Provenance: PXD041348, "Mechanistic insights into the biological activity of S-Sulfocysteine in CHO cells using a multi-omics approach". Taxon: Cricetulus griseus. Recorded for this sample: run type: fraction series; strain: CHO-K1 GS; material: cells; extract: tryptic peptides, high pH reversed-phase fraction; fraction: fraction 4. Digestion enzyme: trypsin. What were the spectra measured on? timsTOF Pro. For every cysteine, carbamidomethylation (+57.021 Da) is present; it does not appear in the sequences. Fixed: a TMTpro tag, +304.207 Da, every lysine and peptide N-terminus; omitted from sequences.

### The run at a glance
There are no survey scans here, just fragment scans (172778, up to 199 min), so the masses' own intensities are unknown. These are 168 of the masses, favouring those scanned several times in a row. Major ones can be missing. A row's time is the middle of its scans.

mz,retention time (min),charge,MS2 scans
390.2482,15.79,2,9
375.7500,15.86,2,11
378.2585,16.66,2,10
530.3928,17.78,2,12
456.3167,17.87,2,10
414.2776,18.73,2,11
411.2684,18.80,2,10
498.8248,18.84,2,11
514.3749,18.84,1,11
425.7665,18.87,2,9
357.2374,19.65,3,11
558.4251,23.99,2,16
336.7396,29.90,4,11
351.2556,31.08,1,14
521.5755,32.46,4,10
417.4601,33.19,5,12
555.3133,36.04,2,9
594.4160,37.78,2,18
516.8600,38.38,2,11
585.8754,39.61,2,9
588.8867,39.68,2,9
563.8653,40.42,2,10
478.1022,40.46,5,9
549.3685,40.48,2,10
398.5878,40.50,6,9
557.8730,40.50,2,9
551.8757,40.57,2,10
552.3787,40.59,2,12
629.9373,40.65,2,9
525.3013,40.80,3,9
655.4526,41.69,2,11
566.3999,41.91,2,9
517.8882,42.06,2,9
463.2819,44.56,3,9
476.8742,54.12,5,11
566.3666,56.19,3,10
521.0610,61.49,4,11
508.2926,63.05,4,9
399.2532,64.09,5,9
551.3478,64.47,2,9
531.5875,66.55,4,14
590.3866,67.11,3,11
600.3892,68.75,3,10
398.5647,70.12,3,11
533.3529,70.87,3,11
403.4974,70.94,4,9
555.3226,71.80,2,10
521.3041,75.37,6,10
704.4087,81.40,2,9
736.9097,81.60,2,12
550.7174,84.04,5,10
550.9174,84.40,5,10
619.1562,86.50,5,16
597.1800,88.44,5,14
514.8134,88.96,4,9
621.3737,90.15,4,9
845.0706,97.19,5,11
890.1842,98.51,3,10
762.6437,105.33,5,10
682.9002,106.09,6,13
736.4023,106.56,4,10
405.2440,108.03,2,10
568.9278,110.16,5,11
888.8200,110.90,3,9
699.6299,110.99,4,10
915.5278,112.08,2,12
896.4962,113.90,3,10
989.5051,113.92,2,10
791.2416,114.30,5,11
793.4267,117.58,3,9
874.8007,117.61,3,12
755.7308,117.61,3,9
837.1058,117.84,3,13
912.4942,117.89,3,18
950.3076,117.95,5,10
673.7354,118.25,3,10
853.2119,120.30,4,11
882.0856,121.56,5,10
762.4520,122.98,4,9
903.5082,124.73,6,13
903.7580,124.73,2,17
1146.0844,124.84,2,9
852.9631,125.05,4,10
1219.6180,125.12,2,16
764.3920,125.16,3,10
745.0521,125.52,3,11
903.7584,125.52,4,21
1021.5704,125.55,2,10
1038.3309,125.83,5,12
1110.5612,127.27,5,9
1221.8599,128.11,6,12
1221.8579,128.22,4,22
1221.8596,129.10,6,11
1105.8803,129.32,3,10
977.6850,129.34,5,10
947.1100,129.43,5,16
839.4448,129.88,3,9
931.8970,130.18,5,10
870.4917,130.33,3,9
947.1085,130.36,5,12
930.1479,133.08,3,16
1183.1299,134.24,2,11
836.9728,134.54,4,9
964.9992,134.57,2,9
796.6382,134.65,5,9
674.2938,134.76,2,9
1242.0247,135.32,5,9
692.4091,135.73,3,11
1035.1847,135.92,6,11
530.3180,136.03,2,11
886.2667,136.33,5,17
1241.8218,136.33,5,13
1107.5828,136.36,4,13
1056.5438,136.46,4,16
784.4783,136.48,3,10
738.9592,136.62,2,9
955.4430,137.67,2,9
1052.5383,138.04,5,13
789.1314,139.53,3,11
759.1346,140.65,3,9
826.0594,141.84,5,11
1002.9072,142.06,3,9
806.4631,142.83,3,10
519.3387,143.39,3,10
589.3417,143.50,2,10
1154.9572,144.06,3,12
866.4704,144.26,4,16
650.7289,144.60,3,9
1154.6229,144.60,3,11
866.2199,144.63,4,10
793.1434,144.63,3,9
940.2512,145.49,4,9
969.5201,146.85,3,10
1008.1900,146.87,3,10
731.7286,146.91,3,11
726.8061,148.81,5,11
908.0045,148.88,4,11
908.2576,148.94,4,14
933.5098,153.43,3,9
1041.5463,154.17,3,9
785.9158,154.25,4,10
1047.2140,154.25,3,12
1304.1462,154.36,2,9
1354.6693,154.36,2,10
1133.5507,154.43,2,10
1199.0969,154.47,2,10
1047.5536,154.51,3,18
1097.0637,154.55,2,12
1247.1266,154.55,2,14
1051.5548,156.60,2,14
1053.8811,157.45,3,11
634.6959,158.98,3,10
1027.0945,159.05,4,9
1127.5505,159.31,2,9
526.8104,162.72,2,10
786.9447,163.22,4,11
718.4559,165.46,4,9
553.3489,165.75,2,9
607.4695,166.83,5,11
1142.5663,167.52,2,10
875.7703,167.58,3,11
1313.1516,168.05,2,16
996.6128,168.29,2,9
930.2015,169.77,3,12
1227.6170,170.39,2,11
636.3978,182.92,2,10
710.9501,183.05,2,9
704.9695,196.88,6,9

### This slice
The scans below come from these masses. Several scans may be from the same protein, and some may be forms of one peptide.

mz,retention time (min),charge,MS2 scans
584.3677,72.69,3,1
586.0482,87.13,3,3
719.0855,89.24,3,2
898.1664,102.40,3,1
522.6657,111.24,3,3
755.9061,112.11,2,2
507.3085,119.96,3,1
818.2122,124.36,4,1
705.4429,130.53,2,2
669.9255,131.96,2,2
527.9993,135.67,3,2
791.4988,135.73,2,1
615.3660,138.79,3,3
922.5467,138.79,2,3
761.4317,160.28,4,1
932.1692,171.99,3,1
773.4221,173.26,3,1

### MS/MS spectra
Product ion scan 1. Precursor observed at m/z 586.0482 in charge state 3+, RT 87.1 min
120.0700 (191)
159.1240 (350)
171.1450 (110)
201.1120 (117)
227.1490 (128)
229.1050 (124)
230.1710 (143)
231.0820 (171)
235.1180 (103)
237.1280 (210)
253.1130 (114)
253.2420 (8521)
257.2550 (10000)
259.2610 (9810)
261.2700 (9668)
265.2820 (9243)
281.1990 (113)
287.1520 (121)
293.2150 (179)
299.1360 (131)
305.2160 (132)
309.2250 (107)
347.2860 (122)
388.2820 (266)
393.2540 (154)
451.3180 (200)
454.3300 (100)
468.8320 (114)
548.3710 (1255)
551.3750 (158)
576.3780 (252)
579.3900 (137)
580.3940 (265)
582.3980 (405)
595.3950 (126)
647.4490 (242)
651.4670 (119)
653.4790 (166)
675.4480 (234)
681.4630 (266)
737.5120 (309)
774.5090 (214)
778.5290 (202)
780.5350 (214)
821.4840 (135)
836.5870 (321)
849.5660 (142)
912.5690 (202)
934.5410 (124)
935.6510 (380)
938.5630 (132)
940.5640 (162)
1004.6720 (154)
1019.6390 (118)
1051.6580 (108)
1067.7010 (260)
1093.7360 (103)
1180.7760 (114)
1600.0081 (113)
Peak assignments: 305.2160 is tag ion | 451.3180 is y1 | 548.3710 is y2 | 737.5120 is b1 | 821.4840 is y4 | 836.5870 is b2 | 935.6510 is b3
Leading candidate: KVVCIPK
Chance of being right: 0.90
Protein: Aldo-keto reductase family 1 member A1 (AKR1A1, O70473)

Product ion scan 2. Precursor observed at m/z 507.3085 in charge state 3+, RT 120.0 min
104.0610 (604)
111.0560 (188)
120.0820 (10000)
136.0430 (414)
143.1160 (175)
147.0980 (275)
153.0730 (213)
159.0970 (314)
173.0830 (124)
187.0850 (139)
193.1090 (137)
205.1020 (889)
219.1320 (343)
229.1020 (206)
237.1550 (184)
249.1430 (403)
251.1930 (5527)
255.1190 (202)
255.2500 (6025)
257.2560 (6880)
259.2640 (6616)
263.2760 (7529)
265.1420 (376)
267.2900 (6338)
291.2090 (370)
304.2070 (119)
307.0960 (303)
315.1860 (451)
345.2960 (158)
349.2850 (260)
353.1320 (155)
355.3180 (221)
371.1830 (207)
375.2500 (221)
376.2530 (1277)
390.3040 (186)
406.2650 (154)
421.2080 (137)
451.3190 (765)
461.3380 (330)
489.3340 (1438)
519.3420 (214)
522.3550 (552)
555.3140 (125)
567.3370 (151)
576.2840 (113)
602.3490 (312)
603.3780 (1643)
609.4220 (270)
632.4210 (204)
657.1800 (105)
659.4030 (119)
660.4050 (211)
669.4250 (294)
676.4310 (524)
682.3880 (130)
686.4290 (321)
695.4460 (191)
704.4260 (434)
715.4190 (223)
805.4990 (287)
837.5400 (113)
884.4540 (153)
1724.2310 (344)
Peak assignments: 120.0820 is imm F | 376.2530 is b1 | 451.3190 is y1 | 461.3380 is a2 | 489.3340 is b2 | 522.3550 is y2 | 603.3780 is b3 | 669.4250 is y3 | 676.4310 is a4 | 704.4260 is b4
Leading candidate: AINTFFAK
Chance of being right: 0.99
Protein: La-related protein 4 isoform X2 (Larp4, A0A9J7JC52)

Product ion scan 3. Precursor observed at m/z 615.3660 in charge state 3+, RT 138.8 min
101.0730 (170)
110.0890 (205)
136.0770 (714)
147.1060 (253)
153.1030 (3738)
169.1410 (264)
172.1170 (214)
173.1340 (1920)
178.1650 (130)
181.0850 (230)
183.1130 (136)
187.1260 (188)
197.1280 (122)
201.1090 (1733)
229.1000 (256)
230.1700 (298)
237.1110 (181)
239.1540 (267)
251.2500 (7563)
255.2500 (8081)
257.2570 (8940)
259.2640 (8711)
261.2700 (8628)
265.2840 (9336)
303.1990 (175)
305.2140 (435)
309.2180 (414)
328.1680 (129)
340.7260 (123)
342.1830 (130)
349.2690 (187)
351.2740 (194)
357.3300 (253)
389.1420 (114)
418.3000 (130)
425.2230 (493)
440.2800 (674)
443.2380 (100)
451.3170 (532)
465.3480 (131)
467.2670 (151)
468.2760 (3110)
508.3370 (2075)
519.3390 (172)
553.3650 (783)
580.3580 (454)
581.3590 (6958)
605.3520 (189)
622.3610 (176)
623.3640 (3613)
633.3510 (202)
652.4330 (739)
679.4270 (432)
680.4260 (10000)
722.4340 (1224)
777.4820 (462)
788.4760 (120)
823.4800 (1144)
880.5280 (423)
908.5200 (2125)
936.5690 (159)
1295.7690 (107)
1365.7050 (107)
Peak assignments: 136.0770 is imm Y | 305.2140 is tag ion | 328.1680 is internal VPM | 342.1830 is internal PMI | 440.2800 is a1 | 451.3170 is y1 | 468.2760 is b1 | 508.3370 is y2 | 553.3650 is a2 | 581.3590 is b2 | 605.3520 is y3-H2O | 623.3640 is y3 | 652.4330 is a3 | 680.4260 is b3 | 722.4340 is y4 | 777.4820 is b4 | 823.4800 is y5 | 880.5280 is a5 | 908.5200 is b5 | 936.5690 is y6
Leading candidate: YIVPMITVDGK
Chance of being right: 0.99
Protein: Aldo-keto reductase family 1 member A1 (AKR1A1, O70473)

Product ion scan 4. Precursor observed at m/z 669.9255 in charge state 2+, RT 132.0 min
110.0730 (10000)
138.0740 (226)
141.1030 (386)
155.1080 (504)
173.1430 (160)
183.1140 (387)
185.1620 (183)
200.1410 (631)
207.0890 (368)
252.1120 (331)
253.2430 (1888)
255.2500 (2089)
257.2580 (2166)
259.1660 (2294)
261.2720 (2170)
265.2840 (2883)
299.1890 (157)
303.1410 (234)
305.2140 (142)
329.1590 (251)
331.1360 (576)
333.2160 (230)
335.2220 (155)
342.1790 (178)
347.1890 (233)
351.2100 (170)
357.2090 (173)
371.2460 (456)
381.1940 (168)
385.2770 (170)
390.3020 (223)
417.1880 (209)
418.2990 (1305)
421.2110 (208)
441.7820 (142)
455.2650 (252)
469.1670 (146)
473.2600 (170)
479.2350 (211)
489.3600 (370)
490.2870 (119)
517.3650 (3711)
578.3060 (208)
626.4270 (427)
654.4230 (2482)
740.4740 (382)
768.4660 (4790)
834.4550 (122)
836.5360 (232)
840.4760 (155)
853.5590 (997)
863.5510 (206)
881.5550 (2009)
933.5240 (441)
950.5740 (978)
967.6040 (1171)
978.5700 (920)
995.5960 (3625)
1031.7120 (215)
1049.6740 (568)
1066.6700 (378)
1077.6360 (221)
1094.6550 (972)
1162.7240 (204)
Peak assignments: 110.0730 is imm H | 305.2140 is tag ion | 342.1790 is internal NLN | 390.3020 is a1 | 418.2990 is b1 | 479.2350 is internal HNLN | 517.3650 is b2 | 626.4270 is a3 | 654.4230 is b3 | 740.4740 is a4 | 768.4660 is b4 | 853.5590 is a5 | 863.5510 is b5-H2O | 881.5550 is b5 | 967.6040 is a6 | 978.5700 is b6-NH3 | 995.5960 is b6 | 1066.6700 is a7 | 1077.6360 is b7-NH3 | 1094.6550 is b7
Leading candidate: LVHNLNVIL
Chance of being right: 0.98
Protein: Alpha-2-macroglobulin receptor-associated protein (Lrpap1, A0A8C2MNG9)

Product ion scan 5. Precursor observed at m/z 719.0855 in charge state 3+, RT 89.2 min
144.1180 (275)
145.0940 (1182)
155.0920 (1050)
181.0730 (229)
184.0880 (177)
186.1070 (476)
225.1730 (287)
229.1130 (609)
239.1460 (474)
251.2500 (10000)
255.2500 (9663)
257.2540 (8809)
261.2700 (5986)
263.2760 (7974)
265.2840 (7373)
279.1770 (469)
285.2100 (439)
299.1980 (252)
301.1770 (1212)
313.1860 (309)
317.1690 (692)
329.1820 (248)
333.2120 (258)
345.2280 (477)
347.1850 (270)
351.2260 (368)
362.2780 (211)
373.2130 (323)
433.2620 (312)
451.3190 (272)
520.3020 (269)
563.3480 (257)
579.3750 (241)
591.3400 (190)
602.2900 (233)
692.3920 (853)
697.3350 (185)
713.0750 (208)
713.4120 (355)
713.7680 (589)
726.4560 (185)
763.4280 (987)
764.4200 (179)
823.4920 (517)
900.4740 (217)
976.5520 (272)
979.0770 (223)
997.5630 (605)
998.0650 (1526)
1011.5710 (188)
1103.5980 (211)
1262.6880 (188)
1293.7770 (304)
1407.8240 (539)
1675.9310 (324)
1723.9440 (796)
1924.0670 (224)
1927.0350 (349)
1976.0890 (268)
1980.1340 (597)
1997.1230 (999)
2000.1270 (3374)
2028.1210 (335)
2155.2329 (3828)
Peak assignments: 451.3190 is y1 | 520.3020 is b2 | 563.3480 is a3 | 579.3750 is y2 | 591.3400 is b3 | 692.3920 is b4 | 713.0750 is precursor-H2O+++ | 713.4120 is precursor-NH3+++ | 726.4560 is y3 | 763.4280 is b5 | 823.4920 is y4 | 976.5520 is b7 | 1293.7770 is y8
Leading candidate: TNATAVNISRPFQK
Chance of being right: 0.90
Protein: La-related protein 4 isoform X2 (Larp4, A0A9J7JC52)

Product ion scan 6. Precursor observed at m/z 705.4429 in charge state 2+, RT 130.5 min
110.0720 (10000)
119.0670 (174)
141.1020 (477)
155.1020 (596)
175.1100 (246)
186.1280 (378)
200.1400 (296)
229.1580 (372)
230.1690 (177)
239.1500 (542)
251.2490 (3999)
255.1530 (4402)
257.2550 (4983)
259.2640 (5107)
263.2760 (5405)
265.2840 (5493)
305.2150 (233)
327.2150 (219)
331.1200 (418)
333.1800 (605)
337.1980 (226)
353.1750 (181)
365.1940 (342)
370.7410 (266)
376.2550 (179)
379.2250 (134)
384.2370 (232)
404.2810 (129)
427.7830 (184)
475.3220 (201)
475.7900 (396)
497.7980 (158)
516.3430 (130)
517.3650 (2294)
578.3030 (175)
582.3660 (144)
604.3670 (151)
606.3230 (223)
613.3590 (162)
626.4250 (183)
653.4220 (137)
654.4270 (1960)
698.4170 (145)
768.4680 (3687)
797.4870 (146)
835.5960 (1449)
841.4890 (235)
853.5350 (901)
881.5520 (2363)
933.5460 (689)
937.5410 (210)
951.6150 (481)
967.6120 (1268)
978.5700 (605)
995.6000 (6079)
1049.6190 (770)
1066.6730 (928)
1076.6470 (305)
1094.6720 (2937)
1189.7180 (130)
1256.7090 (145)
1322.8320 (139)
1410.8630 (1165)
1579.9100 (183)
Relative to scan 4, the neutral mass is about 71.03 Da heavier. Shared peaks include scan 4's b2, b3, b4, b5, b6 and b7.
Peak assignments: 110.0720 is imm H | 305.2150 is tag ion | 365.1940 is internal HNL | 517.3650 is b2 | 604.3670 is b8++ | 626.4250 is a3 | 654.4270 is b3 | 768.4680 is b4 | 881.5520 is b5 | 978.5700 is b6-NH3 | 995.6000 is b6 | 1066.6730 is a7 | 1076.6470 is b7-H2O | 1094.6720 is b7 | 1189.7180 is b8-H2O
Leading candidate: LVHNLNVILA
Chance of being right: 0.98
Protein: Alpha-2-macroglobulin receptor-associated protein (Lrpap1, A0A8C2MNG9)

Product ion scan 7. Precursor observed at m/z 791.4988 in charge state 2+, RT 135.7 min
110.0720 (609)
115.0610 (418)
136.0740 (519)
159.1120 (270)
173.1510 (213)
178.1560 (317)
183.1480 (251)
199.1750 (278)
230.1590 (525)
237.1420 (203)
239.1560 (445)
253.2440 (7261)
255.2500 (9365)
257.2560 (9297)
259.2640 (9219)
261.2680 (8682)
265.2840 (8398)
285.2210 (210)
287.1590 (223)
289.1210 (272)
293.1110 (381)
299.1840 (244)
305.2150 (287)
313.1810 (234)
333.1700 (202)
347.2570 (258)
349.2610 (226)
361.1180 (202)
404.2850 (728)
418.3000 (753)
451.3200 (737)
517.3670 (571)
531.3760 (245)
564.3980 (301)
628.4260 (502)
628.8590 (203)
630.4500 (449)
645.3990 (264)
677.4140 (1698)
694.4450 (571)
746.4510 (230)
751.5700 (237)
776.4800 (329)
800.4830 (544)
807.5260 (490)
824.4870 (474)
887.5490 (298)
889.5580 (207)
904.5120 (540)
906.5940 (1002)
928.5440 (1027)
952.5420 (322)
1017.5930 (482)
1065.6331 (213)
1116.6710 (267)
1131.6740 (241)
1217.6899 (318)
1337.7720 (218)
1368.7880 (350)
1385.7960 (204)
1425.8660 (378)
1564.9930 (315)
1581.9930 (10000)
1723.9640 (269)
Peak assignments: 305.2150 is tag ion | 404.2850 is b1 | 451.3200 is y1 | 517.3670 is b2 | 564.3980 is y2 | 630.4500 is b3 | 824.4870 is y4 | 887.5490 is b5 | 952.5420 is y5 | 1065.6331 is y6 | 1131.6740 is b7 | 1581.9930 is precursor
Leading candidate: VIIQEMLK
Chance of being right: 0.90
Protein: Replication factor C subunit 3 (Rfc3, A0A061I1V0)

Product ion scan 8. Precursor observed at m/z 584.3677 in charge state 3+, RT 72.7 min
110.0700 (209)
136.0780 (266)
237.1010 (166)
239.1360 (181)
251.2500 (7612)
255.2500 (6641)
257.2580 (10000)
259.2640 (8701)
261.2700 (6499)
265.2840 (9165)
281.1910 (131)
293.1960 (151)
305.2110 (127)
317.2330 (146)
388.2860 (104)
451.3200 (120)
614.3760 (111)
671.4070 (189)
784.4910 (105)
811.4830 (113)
Peak assignments: 136.0780 is imm Y | 451.3200 is y1 | 614.3760 is y2 | 671.4070 is y3 | 784.4910 is y4
Leading candidate: TKELGYK
Chance of being right: 0.90
Protein: Alpha-2-macroglobulin receptor-associated protein (Lrpap1, A0A8C2MNG9)

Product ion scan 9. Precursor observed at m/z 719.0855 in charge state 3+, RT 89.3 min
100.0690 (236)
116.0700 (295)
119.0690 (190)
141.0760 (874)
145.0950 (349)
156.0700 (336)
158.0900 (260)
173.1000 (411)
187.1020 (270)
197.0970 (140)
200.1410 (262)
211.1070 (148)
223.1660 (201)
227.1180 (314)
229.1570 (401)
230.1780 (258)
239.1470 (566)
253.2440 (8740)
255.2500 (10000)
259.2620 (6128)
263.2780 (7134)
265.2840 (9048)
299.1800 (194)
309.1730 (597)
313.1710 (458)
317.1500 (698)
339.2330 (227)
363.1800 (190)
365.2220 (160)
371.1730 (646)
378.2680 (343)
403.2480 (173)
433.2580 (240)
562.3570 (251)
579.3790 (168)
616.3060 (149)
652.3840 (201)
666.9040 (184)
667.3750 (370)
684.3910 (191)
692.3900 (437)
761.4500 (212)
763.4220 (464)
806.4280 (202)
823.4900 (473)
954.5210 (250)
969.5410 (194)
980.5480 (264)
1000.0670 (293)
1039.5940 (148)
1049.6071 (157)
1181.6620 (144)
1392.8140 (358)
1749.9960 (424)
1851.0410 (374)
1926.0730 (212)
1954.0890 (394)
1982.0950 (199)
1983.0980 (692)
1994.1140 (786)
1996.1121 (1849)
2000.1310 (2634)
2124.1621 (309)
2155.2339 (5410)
The same precursor as scan 5 and at about the same time. The peaks in common include that scan's b4, b5, y2 and y4.
Peak assignments: 378.2680 is a1 | 562.3570 is y2-NH3 | 579.3790 is y2 | 692.3900 is b4 | 763.4220 is b5 | 823.4900 is y4 | 1049.6071 is y6-NH3 | 1392.8140 is y9 | 1749.9960 is y13 | 2155.2339 is precursor
Leading candidate: TNATAVNISRPFQK
Chance of being right: 0.90
Protein: La-related protein 4 isoform X2 (Larp4, A0A9J7JC52)

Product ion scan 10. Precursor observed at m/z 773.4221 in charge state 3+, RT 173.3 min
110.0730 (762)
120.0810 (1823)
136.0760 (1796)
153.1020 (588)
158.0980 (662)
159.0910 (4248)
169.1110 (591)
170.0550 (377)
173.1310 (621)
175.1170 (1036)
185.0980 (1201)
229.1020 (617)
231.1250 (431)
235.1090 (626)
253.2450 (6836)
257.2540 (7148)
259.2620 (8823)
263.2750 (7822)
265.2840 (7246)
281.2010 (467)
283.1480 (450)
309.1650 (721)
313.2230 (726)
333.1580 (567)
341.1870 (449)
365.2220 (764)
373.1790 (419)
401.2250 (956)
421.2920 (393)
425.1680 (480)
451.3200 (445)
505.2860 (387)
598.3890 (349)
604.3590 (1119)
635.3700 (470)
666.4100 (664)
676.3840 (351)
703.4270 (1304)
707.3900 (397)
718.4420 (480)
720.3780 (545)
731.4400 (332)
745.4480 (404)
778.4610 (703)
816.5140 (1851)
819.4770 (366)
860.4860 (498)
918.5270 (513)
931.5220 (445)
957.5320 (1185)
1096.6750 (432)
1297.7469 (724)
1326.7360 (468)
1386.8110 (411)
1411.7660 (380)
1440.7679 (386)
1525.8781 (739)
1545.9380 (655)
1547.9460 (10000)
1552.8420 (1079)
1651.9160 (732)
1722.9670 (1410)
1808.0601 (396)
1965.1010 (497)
Peak assignments: 120.0810 is imm F | 159.0910 is imm W | 451.3200 is y1 | 505.2860 is b2 | 598.3890 is y2 | 604.3590 is b3 | 703.4270 is b4 | 745.4480 is y3 | 816.5140 is b5 | 860.4860 is y4 | 957.5320 is y5 | 1440.7679 is b10-H2O
Leading candidate: EAVVLPMWMPDFFK
Chance of being right: 0.99
Protein: Multifunctional fusion protein (Katnal1, A0A8C2N999)

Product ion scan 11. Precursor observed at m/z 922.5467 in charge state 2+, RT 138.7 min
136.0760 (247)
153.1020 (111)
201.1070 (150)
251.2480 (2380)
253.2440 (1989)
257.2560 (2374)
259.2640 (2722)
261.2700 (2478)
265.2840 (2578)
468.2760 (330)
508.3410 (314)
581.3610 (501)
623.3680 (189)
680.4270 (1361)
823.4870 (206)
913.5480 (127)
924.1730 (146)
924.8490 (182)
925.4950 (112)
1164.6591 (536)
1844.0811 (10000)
The same neutral mass as scan 3, in a different charge state and at about the same time. Shared peaks include that scan's b1, b2, b3, y2, y3 and y5.
Peak assignments: 136.0760 is imm Y | 468.2760 is b1 | 508.3410 is y2 | 581.3610 is b2 | 623.3680 is y3 | 680.4270 is b3 | 823.4870 is y5 | 913.5480 is precursor-H2O++ | 1164.6591 is y8 | 1844.0811 is precursor
Leading candidate: YIVPMITVDGK
Chance of being right: 0.90
Protein: Aldo-keto reductase family 1 member A1 (AKR1A1, O70473)

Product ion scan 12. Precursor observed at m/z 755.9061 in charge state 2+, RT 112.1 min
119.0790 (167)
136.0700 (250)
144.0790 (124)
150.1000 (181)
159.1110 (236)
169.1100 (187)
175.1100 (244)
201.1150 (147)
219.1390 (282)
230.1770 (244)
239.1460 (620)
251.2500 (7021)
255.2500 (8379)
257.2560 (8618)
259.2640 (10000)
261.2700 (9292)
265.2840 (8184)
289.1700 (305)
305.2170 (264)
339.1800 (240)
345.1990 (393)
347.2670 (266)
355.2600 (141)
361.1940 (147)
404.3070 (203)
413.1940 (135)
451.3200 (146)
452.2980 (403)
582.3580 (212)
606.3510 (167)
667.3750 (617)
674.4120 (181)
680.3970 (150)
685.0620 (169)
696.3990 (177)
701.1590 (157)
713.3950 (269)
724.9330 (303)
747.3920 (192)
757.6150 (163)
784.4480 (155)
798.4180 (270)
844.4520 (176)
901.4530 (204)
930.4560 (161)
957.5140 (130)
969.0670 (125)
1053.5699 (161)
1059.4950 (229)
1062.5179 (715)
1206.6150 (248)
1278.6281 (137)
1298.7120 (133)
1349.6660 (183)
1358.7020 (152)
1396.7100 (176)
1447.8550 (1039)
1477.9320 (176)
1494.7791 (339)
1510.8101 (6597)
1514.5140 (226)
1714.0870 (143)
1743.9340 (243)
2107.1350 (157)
Peak assignments: 305.2170 is tag ion | 451.3200 is y1 | 582.3580 is y2 | 667.3750 is b3 | 713.3950 is y3 | 747.3920 is precursor-NH3++ | 798.4180 is b4 | 844.4520 is y4 | 1510.8101 is precursor
Leading candidate: FTNMMMK
Chance of being right: 0.90
Protein: Small ribosomal subunit protein uS7m (Mrps7, A0A8C2MSR5)

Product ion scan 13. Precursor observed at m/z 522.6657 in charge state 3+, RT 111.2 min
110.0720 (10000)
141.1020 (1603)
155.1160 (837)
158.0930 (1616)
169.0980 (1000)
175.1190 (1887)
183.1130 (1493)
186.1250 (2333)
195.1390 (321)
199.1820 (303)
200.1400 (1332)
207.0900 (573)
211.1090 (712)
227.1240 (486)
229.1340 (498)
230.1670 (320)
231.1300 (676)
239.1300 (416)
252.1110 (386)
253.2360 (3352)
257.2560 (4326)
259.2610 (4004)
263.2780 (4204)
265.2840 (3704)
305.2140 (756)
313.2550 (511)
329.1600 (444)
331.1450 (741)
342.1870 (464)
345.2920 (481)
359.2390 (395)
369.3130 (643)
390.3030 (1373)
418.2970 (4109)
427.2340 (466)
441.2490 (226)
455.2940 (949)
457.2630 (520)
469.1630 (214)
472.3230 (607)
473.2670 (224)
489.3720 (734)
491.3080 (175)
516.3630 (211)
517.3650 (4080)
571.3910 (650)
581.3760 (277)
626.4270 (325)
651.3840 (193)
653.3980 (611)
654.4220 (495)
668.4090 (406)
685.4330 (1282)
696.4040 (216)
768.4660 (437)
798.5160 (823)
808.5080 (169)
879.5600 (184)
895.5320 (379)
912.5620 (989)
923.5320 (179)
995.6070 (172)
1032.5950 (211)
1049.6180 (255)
Relative to scan 6, the neutral mass is about 156.10 Da heavier. The peaks in common include that scan's b2, b3 and b4.
Peak assignments: 110.0720 is imm H | 158.0930 is y1-NH3 | 175.1190 is y1 | 305.2140 is tag ion | 359.2390 is y3 | 390.3030 is a1 | 418.2970 is b1 | 455.2940 is y4-NH3 | 472.3230 is y4 | 489.3720 is a2 | 517.3650 is b2 | 571.3910 is y5 | 626.4270 is a3 | 654.4220 is b3 | 668.4090 is y6-NH3 | 685.4330 is y6 | 768.4660 is b4 | 798.5160 is y7 | 895.5320 is y8-NH3 | 912.5620 is y8 | 1032.5950 is y9-NH3 | 1049.6180 is y9
Leading candidate: LVHNLNVILAR
Chance of being right: 0.99
Protein: Alpha-2-macroglobulin receptor-associated protein (Lrpap1, A0A8C2MNG9)

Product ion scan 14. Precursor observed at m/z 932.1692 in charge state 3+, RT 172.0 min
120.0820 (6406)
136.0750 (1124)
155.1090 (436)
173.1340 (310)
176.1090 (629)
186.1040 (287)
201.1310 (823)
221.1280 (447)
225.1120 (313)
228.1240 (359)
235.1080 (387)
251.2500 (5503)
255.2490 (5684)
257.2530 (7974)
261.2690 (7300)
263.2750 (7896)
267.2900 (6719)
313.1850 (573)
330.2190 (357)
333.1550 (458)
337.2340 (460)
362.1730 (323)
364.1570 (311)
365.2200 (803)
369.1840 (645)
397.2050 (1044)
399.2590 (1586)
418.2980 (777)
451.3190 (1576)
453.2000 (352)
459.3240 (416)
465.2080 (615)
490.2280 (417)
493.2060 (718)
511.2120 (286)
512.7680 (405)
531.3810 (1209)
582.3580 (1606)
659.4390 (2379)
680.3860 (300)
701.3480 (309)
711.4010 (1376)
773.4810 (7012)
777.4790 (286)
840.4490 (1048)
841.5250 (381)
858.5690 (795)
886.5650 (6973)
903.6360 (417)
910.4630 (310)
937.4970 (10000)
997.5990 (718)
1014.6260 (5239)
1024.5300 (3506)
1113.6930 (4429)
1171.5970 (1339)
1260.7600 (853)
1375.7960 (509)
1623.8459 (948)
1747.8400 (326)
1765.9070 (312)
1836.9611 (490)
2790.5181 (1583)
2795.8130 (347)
Peak assignments: 120.0820 is imm F | 235.1080 is internal FS | 362.1730 is internal VFD | 418.2980 is b1 | 451.3190 is y1 | 490.2280 is internal QVFD | 512.7680 is y6++ | 531.3810 is b2 | 582.3580 is y2 | 659.4390 is b3 | 701.3480 is y9-H2O++ | 711.4010 is y3 | 773.4810 is b4 | 840.4490 is y4 | 858.5690 is a5 | 886.5650 is b5 | 937.4970 is y5 | 997.5990 is b6-NH3 | 1014.6260 is b6 | 1024.5300 is y6 | 1113.6930 is b7 | 1171.5970 is y7 | 1260.7600 is b8 | 1375.7960 is b9
Leading candidate: ILQNIQVFDFTFSPEEMK
Chance of being right: 0.99
Protein: Aldo-keto reductase family 1 member A1 (AKR1A1, O70473)

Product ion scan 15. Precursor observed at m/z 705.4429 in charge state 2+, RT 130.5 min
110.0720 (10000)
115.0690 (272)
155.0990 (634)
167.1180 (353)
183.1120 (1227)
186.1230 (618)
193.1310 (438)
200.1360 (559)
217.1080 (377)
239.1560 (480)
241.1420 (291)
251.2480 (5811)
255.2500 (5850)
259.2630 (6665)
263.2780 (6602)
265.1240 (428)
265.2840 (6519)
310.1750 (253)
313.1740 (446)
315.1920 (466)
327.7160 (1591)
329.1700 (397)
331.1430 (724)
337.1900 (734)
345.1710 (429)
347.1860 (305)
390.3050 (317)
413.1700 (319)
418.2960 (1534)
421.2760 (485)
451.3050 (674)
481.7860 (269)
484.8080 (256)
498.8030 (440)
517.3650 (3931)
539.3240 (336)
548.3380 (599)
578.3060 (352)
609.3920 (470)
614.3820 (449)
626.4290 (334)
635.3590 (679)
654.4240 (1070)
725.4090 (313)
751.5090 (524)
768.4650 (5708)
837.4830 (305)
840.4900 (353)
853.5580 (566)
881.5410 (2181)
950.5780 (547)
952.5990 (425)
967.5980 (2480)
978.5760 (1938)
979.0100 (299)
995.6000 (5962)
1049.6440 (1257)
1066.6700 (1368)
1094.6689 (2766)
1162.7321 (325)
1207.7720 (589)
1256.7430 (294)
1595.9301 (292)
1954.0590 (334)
The same precursor as scan 6 and at about the same time. The peaks in common include scan 6's b2, b3, b4, b5, b6 and b7.
Peak assignments: 110.0720 is imm H | 390.3050 is a1 | 418.2960 is b1 | 517.3650 is b2 | 539.3240 is b7-NH3++ | 626.4290 is a3 | 654.4240 is b3 | 768.4650 is b4 | 853.5580 is a5 | 881.5410 is b5 | 967.5980 is a6 | 978.5760 is b6-NH3 | 995.6000 is b6 | 1066.6700 is a7 | 1094.6689 is b7 | 1207.7720 is b8
Leading candidate: LVHNLNVILA
Chance of being right: 0.99
Protein: Alpha-2-macroglobulin receptor-associated protein (Lrpap1, A0A8C2MNG9)

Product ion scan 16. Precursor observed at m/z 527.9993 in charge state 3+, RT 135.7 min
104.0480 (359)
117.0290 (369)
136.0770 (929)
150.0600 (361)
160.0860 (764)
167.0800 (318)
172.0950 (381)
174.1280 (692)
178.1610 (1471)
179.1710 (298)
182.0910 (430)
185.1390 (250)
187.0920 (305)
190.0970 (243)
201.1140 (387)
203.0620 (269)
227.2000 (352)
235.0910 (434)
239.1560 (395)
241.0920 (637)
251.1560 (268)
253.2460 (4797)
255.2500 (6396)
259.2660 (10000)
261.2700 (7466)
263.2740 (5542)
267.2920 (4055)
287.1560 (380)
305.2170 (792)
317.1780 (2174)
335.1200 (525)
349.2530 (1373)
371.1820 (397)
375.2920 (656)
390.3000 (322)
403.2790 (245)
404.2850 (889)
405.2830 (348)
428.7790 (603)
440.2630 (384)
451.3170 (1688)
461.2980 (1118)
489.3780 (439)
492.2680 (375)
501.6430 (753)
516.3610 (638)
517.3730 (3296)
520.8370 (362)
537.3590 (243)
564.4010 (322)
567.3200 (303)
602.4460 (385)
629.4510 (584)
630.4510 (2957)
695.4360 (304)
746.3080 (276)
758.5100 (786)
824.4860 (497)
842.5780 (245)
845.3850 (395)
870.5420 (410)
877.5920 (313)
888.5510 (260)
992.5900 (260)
Same neutral mass as scan 7, in a different charge state and at about the same time. The peaks in common include scan 7's b1, b2, b3, y1, y2 and y4.
Peak assignments: 305.2170 is tag ion | 404.2850 is b1 | 451.3170 is y1 | 489.3780 is a2 | 517.3730 is b2 | 564.4010 is y2 | 602.4460 is a3 | 630.4510 is b3 | 695.4360 is y3 | 758.5100 is b4 | 824.4860 is y4 | 870.5420 is b5-NH3
Leading candidate: VIIQEMLK
Chance of being right: 0.99
Protein: Replication factor C subunit 3 (Rfc3, A0A061I1V0)

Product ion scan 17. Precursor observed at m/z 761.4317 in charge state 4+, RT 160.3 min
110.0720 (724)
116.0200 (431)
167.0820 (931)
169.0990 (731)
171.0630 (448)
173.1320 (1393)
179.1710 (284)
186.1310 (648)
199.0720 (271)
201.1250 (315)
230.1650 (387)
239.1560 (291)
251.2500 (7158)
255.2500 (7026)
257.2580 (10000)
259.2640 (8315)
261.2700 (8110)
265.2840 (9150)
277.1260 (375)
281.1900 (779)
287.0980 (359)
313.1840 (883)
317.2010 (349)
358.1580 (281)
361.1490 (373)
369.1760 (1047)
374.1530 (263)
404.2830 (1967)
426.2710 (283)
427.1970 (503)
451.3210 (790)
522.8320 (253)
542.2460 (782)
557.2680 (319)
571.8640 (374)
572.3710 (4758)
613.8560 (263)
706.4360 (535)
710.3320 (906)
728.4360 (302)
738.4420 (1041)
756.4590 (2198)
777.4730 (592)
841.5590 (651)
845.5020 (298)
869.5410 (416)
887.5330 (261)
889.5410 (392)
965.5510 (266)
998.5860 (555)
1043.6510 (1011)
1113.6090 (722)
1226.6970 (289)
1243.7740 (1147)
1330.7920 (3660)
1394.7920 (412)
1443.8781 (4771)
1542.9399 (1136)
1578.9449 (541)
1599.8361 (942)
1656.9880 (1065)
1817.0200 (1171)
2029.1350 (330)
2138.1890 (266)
Peak assignments: 358.1580 is internal IED | 404.2830 is b1 | 451.3210 is y1 | 542.2460 is internal PSIED | 571.8640 is y4++ | 572.3710 is b3 | 738.4420 is b5-H2O | 756.4590 is b5 | 869.5410 is b6 | 965.5510 is y11++ | 998.5860 is b7 | 1043.6510 is y3 | 1113.6090 is b8 | 1226.6970 is b9 | 1243.7740 is y5 | 1330.7920 is y6 | 1443.8781 is y7 | 1542.9399 is y8 | 1599.8361 is b12 | 1656.9880 is y9 | 1817.0200 is y10
Leading candidate: VPAPSIEDICNVLSTVCKK
Chance of being right: 0.99
Protein: Replication factor C subunit 3 (Rfc3, A0A061I1V0)
Looks chimeric with: LQAVEVVITHLAPGTK, 3+, precursor 762.13. Ions: 706.4360 is y4 | 777.4730 is y5 | 845.5020 is b5 | 1578.9449 is b12

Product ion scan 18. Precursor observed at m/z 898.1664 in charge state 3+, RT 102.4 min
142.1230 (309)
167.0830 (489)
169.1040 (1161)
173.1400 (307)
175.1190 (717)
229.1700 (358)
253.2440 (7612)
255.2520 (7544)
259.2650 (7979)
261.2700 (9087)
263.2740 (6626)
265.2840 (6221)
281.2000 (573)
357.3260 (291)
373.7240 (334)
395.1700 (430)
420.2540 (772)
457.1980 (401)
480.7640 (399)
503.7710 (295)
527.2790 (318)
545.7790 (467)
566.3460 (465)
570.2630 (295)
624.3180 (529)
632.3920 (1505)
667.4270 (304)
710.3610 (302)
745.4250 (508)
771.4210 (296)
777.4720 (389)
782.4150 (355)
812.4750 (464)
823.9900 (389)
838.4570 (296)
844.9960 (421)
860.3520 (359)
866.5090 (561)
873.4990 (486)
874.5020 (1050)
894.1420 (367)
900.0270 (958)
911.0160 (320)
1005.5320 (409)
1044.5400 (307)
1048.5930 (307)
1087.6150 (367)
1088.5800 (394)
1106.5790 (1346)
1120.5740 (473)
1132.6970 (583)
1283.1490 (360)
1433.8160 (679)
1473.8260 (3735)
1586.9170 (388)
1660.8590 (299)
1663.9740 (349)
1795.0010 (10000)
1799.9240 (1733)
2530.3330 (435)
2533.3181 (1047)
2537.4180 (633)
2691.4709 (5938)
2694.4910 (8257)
Peak assignments: 175.1190 is y1 | 566.3460 is y8++ | 632.3920 is b3 | 874.5020 is b5 | 1005.5320 is b6 | 1087.6150 is y18++ | 1088.5800 is b7-H2O | 1106.5790 is b7 | 1473.8260 is y12 | 1586.9170 is y13
Leading candidate: DVINQMTIPASSPATAKPSR
Chance of being right: 0.90
Protein: La-related protein 4 isoform X2 (Larp4, A0A9J7JC52)

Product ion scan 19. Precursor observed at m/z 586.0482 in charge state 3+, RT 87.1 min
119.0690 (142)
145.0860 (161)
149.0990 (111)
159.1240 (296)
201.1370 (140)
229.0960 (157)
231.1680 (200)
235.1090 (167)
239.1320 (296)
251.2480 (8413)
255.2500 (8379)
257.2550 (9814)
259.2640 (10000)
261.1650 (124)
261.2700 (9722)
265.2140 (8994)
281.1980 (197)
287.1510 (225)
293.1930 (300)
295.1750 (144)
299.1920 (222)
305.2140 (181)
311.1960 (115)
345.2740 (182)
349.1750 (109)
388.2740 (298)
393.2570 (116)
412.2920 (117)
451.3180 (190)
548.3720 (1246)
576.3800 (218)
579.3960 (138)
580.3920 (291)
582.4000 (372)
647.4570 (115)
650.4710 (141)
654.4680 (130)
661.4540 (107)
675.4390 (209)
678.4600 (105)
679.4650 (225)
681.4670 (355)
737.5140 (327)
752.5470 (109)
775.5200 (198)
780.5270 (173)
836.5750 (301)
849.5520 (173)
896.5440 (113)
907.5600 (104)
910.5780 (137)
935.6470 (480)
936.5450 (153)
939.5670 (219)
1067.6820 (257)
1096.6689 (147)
The same precursor as scan 1 and at about the same time. Shared peaks include scan 1's b1, b2, b3, y1 and y2.
Peak assignments: 305.2140 is tag ion | 451.3180 is y1 | 548.3720 is y2 | 661.4540 is y3 | 737.5140 is b1 | 836.5750 is b2 | 935.6470 is b3
Leading candidate: KVVCIPK
Chance of being right: 0.90
Protein: Aldo-keto reductase family 1 member A1 (AKR1A1, O70473)

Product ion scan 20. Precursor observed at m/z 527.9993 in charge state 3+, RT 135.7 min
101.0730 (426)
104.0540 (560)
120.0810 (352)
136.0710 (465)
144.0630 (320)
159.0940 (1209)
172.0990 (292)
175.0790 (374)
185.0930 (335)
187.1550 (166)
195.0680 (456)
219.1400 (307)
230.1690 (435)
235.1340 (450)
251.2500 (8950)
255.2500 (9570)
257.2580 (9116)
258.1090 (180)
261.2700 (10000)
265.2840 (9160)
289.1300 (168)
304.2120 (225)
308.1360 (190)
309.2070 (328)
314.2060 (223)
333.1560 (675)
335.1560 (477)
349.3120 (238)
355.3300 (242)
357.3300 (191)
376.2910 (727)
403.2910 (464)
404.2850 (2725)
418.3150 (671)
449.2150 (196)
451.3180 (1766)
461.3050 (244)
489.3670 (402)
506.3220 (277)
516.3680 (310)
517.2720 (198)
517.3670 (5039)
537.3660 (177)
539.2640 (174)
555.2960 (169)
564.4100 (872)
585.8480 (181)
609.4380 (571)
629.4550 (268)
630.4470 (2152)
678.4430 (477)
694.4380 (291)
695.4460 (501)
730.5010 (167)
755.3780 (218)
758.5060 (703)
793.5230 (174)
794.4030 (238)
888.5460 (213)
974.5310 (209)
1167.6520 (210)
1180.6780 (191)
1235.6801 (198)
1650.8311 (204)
The same precursor as scan 16 and at about the same time. The peaks in common include scan 16's b1, b2, b3, b4, y1, y2 and y3.
Peak assignments: 104.0540 is imm M | 376.2910 is a1 | 404.2850 is b1 | 451.3180 is y1 | 489.3670 is a2 | 517.3670 is b2 | 564.4100 is y2 | 630.4470 is b3 | 695.4460 is y3 | 758.5060 is b4
Leading candidate: VIIQEMLK
Chance of being right: 0.99
Protein: Replication factor C subunit 3 (Rfc3, A0A061I1V0)

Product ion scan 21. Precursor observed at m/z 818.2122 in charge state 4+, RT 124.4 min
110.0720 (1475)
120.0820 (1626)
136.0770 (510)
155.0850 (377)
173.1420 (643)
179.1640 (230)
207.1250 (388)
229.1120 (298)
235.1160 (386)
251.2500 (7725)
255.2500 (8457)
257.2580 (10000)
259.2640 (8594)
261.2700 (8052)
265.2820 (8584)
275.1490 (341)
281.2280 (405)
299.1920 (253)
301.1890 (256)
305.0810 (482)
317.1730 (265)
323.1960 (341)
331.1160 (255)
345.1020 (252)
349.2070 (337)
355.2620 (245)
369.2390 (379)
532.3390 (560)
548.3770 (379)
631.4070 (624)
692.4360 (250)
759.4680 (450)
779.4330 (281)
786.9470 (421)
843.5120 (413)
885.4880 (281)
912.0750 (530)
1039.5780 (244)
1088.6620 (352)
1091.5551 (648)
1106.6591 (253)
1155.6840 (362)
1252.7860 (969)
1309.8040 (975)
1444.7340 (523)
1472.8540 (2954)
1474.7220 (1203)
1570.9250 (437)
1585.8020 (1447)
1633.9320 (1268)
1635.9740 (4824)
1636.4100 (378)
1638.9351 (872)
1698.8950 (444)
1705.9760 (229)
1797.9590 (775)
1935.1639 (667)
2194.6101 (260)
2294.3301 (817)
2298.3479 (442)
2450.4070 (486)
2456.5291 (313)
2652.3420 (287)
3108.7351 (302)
Peak assignments: 110.0720 is imm H | 120.0820 is imm F | 136.0770 is imm Y | 532.3390 is b2 | 631.4070 is b3 | 759.4680 is b4 | 1091.5551 is b7 | 1252.7860 is y7 | 1309.8040 is y8 | 1472.8540 is y9 | 1585.8020 is b11 | 1698.8950 is b12 | 1797.9590 is b13 | 1935.1639 is y13 | 2294.3301 is y16
Leading candidate: NLVQCGDFPHLLVYGPSGAGKK
Chance of being right: 0.99
Protein: Replication factor C subunit 3 (Rfc3, A0A061I1V0)

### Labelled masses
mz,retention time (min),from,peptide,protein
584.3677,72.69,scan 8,TKELGYK,Lrpap1
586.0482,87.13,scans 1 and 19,KVVCIPK,AKR1A1
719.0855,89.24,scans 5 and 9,TNATAVNISRPFQK,Larp4
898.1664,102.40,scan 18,DVINQMTIPASSPATAKPSR,Larp4
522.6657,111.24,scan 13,LVHNLNVILAR,Lrpap1
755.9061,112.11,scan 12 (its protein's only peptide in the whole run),FTNMMMK,Mrps7 (rests on one peptide)
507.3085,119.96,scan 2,AINTFFAK,Larp4
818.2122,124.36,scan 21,NLVQCGDFPHLLVYGPSGAGKK,Rfc3
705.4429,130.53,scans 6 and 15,LVHNLNVILA,Lrpap1
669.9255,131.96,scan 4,LVHNLNVIL,Lrpap1
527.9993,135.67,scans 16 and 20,VIIQEMLK,Rfc3
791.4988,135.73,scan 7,VIIQEMLK,Rfc3
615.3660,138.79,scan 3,YIVPMITVDGK,AKR1A1
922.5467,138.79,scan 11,YIVPMITVDGK,AKR1A1
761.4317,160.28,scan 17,VPAPSIEDICNVLSTVCKK,Rfc3
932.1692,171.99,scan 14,ILQNIQVFDFTFSPEEMK,AKR1A1
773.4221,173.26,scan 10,EAVVLPMWMPDFFK,Katnal1

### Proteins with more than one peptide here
- Scans 1, 3, 11, 14 and 19: 3 peptides of Aldo-keto reductase family 1 member A1 (AKR1A1, O70473). These scans cover residues 256-262, 269-286 and 297-307 of its 324 residues.
- Scans 2, 5, 9 and 18: 3 peptides of La-related protein 4 isoform X2 (Larp4, A0A9J7JC52). These scans cover residues 270-277, 356-369 and 571-590 of its 722 residues.
- Scans 4, 6, 8, 13 and 15: 4 peptides of Alpha-2-macroglobulin receptor-associated protein (Lrpap1, A0A8C2MNG9). These scans cover residues 114-124 and 334-340 of its 360 residues.
- Scans 7, 16, 17, 20 and 21: 3 peptides of Replication factor C subunit 3 (Rfc3, A0A061I1V0). These scans cover residues 28-49, 106-113 and 184-202 of its 356 residues.